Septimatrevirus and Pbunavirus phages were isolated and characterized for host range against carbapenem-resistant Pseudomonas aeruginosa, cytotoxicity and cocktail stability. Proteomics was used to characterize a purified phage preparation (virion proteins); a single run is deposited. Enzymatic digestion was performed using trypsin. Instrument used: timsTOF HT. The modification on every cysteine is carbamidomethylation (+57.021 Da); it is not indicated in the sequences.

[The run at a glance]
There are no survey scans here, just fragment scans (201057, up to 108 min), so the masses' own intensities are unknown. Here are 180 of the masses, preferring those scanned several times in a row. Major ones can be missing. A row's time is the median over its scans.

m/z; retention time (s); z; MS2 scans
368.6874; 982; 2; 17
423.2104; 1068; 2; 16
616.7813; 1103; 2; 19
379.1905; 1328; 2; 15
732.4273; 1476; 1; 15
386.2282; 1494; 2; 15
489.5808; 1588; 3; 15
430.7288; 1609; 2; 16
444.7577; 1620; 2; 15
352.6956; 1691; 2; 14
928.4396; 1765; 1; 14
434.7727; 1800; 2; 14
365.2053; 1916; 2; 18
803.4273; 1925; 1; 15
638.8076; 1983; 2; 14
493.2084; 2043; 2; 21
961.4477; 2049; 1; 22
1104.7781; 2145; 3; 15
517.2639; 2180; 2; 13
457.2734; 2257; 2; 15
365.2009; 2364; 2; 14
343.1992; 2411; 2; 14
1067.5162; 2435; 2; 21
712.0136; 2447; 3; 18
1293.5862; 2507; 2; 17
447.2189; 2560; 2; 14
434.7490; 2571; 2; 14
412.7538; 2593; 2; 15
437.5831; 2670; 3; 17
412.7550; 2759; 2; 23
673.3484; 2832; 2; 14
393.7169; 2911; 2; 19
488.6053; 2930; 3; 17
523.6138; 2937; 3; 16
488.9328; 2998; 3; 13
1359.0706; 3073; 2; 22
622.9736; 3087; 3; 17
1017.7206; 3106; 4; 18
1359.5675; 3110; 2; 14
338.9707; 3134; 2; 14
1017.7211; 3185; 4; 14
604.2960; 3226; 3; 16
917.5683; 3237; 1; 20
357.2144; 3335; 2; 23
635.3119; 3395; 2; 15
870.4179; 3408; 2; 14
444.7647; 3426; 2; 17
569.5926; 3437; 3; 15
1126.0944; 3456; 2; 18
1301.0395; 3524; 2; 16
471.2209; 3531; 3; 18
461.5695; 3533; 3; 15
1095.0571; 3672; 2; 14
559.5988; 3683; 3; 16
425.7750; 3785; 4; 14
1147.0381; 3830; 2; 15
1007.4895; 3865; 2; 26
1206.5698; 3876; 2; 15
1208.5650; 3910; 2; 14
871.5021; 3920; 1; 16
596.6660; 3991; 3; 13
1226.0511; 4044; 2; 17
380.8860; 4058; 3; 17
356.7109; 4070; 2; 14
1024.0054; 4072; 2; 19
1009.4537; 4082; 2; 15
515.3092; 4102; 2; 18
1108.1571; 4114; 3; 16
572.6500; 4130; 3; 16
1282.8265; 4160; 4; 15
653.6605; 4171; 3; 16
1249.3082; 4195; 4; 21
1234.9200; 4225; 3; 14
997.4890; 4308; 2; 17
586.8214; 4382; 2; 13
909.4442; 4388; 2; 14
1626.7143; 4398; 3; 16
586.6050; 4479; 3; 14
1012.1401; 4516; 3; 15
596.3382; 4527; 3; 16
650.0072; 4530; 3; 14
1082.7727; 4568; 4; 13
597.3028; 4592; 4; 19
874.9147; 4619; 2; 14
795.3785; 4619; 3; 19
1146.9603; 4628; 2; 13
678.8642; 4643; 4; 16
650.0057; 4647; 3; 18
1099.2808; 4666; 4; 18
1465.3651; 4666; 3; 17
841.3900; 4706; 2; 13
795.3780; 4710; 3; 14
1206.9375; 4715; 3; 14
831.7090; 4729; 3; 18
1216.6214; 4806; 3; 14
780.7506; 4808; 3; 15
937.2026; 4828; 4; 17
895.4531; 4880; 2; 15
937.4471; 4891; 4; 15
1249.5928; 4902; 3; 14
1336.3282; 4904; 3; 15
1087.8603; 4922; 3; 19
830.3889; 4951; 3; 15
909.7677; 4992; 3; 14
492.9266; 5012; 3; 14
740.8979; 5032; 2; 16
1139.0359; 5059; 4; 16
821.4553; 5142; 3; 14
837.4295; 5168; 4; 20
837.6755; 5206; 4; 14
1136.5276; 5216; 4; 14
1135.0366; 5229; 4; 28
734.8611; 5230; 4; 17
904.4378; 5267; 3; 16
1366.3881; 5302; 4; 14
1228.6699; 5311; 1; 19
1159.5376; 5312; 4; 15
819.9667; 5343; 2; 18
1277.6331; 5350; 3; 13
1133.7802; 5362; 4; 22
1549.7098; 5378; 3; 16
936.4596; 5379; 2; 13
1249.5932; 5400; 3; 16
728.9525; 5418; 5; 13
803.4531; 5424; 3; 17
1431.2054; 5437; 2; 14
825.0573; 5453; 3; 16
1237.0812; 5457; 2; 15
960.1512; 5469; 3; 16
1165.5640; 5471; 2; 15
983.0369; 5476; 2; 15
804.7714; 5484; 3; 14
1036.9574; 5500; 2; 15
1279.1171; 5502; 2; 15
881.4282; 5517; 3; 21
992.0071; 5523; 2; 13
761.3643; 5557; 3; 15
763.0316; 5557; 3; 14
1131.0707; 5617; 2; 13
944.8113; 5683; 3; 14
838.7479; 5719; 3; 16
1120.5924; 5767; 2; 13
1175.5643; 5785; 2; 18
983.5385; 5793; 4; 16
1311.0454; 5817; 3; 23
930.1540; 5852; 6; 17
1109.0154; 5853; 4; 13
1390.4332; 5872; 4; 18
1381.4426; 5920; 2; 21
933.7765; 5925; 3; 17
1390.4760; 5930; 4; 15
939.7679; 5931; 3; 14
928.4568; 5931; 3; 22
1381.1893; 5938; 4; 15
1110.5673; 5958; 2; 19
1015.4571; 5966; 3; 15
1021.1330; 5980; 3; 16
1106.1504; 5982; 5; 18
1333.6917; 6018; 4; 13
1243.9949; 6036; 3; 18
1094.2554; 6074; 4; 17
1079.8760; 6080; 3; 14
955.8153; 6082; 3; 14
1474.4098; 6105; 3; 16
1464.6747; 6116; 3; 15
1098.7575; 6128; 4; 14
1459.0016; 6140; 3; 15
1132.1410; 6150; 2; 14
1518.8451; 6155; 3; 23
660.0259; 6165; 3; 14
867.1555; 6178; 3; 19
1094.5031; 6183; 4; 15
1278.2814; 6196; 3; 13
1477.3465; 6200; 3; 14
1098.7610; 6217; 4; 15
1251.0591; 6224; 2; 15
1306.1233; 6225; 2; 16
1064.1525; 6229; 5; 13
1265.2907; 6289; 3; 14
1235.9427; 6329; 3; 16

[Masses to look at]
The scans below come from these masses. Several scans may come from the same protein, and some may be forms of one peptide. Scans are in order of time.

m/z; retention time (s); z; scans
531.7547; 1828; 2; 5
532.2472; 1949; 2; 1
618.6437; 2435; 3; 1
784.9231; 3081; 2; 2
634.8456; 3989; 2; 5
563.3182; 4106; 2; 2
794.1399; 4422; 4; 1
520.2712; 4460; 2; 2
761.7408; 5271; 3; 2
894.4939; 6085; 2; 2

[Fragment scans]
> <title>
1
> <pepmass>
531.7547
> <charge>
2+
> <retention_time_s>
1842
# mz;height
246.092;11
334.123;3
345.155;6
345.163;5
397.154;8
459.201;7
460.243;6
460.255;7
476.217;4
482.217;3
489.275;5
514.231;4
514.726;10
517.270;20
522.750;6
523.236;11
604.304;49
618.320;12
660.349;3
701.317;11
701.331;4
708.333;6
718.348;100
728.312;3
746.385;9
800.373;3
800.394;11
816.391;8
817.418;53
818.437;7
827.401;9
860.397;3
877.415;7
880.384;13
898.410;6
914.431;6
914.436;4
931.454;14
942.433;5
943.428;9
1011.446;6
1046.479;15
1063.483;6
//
Peak identities:
  246.09 b2
  345.16 b3
  459.20 b4
  460.26 y4
  517.27 y5
  522.75 prec-H2O^2+
  523.24 prec-NH3^2+
  604.30 y6
  701.32 y7-NH3
  718.35 y7
  800.39 y8-NH3
  817.42 y8
  914.43 y9-NH3
  931.45 y9
Best hit: MNVNSGAVDR
Match confidence: secure, 99%

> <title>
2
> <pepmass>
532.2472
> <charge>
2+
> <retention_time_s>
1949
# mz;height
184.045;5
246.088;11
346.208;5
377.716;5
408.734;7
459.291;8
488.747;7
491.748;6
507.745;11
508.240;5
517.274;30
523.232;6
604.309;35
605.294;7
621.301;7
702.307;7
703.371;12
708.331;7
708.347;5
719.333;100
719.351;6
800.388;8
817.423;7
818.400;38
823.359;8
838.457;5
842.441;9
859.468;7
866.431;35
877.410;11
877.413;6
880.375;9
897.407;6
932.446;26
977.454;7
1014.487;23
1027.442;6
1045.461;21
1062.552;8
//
Relative to scan 1, this peptide measures about 0.99 Da heavier. The peaks in common include scan 1's b2, y5 and y6. Moved by the same mass: that scan's y7 to 719.33, y8 to 818.40, y9 to 932.45.
Peak identities:
  246.09 b2
  517.27 y5
  604.31 y6
  702.31 y7-NH3
  719.33 y7
  800.39 y8-H2O
  818.40 y8
  932.45 y9
Best hit: MNVN[+0.9840]SGAVDR
Match confidence: secure, 98%

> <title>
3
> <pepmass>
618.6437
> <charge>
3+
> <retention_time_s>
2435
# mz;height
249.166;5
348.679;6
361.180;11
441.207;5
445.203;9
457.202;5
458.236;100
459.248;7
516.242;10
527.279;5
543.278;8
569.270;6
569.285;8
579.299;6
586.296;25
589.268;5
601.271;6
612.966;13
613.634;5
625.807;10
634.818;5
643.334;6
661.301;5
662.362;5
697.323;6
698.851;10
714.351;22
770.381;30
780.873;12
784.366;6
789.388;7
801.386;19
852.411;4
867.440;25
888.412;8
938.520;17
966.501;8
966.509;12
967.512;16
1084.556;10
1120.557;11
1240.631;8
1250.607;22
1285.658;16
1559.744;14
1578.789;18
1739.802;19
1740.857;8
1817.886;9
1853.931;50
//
Peak identities:
  348.68 y6-H2O^2+
  361.18 y3
  441.21 y4-NH3
  458.24 y4
  527.28 b9^2+
  569.27 y5-NH3
  586.30 y5
  612.97 prec-NH3^3+
  625.81 b11-H2O^2+
  634.82 b11^2+
  697.32 y6-NH3
  698.85 b12^2+
  714.35 y6
  770.38 b6
  780.87 y14-NH3^2+
  784.37 y7-NH3
  789.39 y14^2+
  801.39 y7
  867.44 b7
  888.41 y8
  966.50 b8
  1084.56 y10
  1250.61 b11-H2O
  1559.74 y14-H2O
  1740.86 y15
Best hit: LYQVHEPVSSQQPGER
Match confidence: secure, 99%

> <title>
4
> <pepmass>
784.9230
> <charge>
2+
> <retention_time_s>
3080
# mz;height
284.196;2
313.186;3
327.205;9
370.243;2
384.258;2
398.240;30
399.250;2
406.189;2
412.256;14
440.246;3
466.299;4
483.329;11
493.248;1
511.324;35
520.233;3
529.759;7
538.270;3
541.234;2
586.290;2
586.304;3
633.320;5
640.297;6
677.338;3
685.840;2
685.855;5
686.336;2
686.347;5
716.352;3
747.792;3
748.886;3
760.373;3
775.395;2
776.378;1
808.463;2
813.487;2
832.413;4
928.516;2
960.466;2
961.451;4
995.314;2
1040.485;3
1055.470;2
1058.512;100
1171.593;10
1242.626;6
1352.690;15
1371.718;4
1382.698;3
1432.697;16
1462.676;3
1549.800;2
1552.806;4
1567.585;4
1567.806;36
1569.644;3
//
Peak identities:
  313.19 internal QAL
  327.21 b3
  370.24 a4
  398.24 b4
  406.19 y4
  412.26 internal VQAL
  483.33 a5
  511.32 b5
  520.23 y5
  529.76 y10^2+
  586.30 y11^2+
  633.32 y6
  677.34 y13-NH3^2+
  685.86 y13^2+
  808.46 b8
  832.41 y8
  961.45 y9
  1040.49 y10-H2O
  1058.51 y10
  1171.59 y11
  1242.63 y12
  1352.69 y13-H2O
Best hit: VVQALPEAQLNDSGK
Match confidence: secure, 99%

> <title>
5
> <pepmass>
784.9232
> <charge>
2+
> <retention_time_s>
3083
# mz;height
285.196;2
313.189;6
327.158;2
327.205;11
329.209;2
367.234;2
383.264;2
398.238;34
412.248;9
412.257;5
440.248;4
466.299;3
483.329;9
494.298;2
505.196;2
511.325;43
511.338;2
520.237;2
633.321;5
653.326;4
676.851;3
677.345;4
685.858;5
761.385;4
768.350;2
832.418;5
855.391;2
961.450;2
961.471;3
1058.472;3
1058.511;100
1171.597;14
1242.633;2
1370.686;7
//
Same precursor as scan 4 and at about the same time. Shared peaks include scan 4's y5, y6, y8, y9, y10, y11, y12 and y13^2+.
Peak identities:
  313.19 internal QAL
  327.21 b3
  398.24 b4
  412.26 internal VQAL
  483.33 a5
  494.30 b5-NH3
  511.33 b5
  520.24 y5
  633.32 y6
  653.33 internal PEAQLN
  676.85 y13-H2O^2+
  677.35 y13-NH3^2+
  685.86 y13^2+
  761.39 y7
  832.42 y8
  961.45 y9
  1058.51 y10
  1171.60 y11
  1242.63 y12
  1370.69 y13
Best hit: VVQALPEAQLNDSGK
Match confidence: secure, 99%

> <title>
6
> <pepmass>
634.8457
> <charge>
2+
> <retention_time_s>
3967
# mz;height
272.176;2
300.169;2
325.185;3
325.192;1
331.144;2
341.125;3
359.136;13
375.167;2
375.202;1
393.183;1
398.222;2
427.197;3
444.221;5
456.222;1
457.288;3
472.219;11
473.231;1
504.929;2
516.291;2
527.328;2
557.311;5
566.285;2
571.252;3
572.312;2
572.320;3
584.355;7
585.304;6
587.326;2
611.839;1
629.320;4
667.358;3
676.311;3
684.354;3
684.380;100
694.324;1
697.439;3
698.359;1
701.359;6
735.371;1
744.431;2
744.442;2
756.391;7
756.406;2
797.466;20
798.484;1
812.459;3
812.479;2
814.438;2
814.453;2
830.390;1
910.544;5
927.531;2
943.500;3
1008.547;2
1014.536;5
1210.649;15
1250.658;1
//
Peak identities:
  272.18 internal WL-CO
  300.17 internal WL
  331.14 a3
  341.13 b3-H2O
  359.14 b3
  472.22 b4
  516.29 y4
  557.31 a5
  585.30 b5
  587.33 y5
  667.36 y6-NH3
  684.38 y6
  797.47 y7
  910.54 y8
Best hit: GDWLLPANQVR
Match confidence: secure, 99%

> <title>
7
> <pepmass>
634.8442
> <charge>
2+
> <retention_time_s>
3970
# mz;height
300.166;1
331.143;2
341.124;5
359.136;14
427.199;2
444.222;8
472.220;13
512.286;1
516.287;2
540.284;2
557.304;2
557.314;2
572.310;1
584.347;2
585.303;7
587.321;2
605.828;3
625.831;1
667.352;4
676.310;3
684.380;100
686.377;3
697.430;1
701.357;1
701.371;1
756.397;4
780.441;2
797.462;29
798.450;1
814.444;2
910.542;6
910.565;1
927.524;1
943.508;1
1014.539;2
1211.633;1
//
Same precursor as scan 6 and at about the same time. Shared peaks include scan 6's b3, b4, b5, y4, y5, y6, y7 and y8.
Peak identities:
  331.14 a3
  341.12 b3-H2O
  359.14 b3
  444.22 a4
  472.22 b4
  516.29 y4
  557.30 a5
  585.30 b5
  587.32 y5
  625.83 prec-H2O^2+
  667.35 y6-NH3
  684.38 y6
  780.44 y7-NH3
  797.46 y7
  910.54 y8
  1211.63 y10
Best hit: GDWLLPANQVR
Match confidence: secure, 99%

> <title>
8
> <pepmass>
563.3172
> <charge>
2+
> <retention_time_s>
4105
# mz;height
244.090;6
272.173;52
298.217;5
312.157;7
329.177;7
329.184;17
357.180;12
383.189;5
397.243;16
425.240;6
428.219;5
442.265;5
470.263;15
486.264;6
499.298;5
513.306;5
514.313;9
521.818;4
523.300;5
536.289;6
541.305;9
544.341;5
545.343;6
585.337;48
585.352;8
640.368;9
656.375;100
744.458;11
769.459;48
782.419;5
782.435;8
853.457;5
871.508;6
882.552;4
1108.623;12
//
Peak identities:
  244.09 b3
  272.17 y2
  312.16 internal VDP
  329.18 a4
  357.18 b4
  442.27 a5
  470.26 b5
  486.26 y4
  513.31 a6
  541.31 b6
  585.34 y5
  640.37 b7
  656.38 y6
  769.46 y7
  882.55 y8
Best hit: AGDLLAVVDPR
Match confidence: secure, 99%

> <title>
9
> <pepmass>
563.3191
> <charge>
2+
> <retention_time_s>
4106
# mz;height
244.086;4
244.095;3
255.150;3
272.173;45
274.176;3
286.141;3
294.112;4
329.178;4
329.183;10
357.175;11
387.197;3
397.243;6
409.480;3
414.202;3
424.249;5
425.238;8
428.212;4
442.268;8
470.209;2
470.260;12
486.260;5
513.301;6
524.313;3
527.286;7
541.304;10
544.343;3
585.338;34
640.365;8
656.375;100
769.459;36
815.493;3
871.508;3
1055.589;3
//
The same precursor as scan 8 and at about the same time. Recurring here: scan 8's b5, b6, b7, y2, y4, y5, y6 and y7.
Peak identities:
  244.10 b3
  255.15 y2-NH3
  272.17 y2
  286.14 internal GDL
  329.18 a4
  357.18 b4
  387.20 y3
  442.27 a5
  470.26 b5
  486.26 y4
  513.30 a6
  541.30 b6
  585.34 y5
  640.37 b7
  656.38 y6
  769.46 y7
Best hit: AGDLLAVVDPR
Match confidence: secure, 99%

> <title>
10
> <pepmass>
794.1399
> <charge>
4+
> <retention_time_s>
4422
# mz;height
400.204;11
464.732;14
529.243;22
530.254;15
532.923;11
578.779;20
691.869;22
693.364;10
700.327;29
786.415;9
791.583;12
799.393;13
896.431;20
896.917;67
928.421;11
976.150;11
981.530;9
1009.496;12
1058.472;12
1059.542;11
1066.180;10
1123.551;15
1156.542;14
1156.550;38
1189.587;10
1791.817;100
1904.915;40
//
Peak identities:
  400.20 b7^2+
  529.24 b9^2+
  578.78 b10^2+
  691.87 b12^2+
  700.33 b6
  799.39 b7
  1009.50 y19^2+
  1123.55 y21^2+
  1156.55 b10
  1791.82 y17
  1904.92 y18
Best hit: RDEEVAVEEVLIPYAHGSDPEDVPGEPPK
Match confidence: probable, 90%

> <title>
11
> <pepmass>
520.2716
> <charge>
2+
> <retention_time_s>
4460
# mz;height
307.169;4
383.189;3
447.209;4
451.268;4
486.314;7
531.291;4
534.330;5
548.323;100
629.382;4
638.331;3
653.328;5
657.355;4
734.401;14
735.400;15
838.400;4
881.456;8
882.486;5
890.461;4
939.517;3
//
Peak identities:
  451.27 y3
  531.29 y4-NH3
  548.32 y4
  734.40 y5
  881.46 y6
Best hit: SAFWPYLR
Match confidence: secure, 99%

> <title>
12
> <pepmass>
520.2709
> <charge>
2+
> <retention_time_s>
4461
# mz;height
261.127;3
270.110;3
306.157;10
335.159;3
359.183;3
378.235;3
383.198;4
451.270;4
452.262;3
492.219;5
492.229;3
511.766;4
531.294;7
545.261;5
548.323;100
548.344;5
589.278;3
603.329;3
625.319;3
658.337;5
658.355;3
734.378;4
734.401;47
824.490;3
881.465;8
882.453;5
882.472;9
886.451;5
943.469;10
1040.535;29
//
The same precursor as scan 11 and at about the same time. Recurring here: that scan's y3, y4, y5 and y6.
Peak identities:
  261.13 internal PY
  359.18 y5-NH3^2+
  451.27 y3
  492.23 b4
  511.77 prec-NH3^2+
  531.29 y4-NH3
  548.32 y4
  589.28 b5
  734.40 y5
  881.47 y6
  882.47 y6 iso1
Best hit: SAFWPYLR
Match confidence: secure, 98%

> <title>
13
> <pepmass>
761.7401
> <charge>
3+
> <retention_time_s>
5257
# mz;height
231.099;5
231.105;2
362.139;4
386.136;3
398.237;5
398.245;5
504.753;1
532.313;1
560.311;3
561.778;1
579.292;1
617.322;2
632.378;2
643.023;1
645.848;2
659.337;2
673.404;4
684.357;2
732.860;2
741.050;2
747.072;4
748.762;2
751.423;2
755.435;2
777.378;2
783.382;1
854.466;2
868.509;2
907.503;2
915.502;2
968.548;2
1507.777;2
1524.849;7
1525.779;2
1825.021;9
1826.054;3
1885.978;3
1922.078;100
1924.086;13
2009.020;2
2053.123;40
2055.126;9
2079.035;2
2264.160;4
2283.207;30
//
Peak identities:
  231.10 b2
  362.14 b3
  398.24 y4
  632.38 internal PPQVPI
  645.85 y12^2+
  783.38 b7
  854.47 y8
  1825.02 y17
  1885.98 b17
  1922.08 y18
  2053.12 y19
  2283.21 prec
Best hit: TEMPPQVPIHVSLDILDPGPK
Match confidence: probable, 90%

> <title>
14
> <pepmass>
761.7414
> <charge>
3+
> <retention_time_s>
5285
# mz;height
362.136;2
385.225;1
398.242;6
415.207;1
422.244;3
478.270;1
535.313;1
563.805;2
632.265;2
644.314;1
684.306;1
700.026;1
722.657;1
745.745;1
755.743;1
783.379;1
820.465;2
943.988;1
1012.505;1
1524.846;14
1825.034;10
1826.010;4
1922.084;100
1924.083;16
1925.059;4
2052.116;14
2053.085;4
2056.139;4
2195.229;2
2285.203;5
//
Same precursor as scan 13 and at about the same time. The peaks in common include that scan's b3, b7, y4, y17 and y18.
Peak identities:
  362.14 b3
  398.24 y4
  422.24 internal PPQV
  684.31 b6
  755.74 prec-H2O^3+
  783.38 b7
  1825.03 y17
  1922.08 y18
Best hit: TEMPPQVPIHVSLDILDPGPK
Match confidence: probable, 90%

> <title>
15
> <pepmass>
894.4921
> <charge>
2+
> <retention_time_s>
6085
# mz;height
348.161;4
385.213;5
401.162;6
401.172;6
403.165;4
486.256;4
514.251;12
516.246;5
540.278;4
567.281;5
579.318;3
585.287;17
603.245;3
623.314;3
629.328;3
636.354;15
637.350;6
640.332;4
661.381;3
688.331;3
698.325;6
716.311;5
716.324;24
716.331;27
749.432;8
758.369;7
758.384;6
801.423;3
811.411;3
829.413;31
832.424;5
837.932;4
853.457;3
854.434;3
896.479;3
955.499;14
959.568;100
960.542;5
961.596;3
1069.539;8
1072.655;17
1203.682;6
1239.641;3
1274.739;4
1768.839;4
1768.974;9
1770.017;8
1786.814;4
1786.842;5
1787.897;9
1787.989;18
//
Peak identities:
  385.21 b4
  403.17 internal AEAM
  486.26 a5
  514.25 b5
  567.28 b6-H2O
  579.32 y4
  585.29 b6
  636.35 y5
  688.33 a7
  698.33 b7-H2O
  716.33 b7
  749.43 y6
  801.42 a8
  811.41 b8-H2O
  829.41 b8
  959.57 y8
  1072.66 y9
  1203.68 y10
  1274.74 y11
Best hit: EAIAEAMIPLIGQLYR
Match confidence: secure, 99%

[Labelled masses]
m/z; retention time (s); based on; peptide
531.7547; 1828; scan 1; MNVNSGAVDR
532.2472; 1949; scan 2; MNVN[+0.9840]SGAVDR
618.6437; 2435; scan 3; LYQVHEPVSSQQPGER
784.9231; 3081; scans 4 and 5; VVQALPEAQLNDSGK
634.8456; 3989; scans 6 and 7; GDWLLPANQVR
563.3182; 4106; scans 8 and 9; AGDLLAVVDPR
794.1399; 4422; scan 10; RDEEVAVEEVLIPYAHGSDPEDVPGEPPK
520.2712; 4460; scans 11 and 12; SAFWPYLR
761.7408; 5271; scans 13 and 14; TEMPPQVPIHVSLDILDPGPK
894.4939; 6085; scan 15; EAIAEAMIPLIGQLYR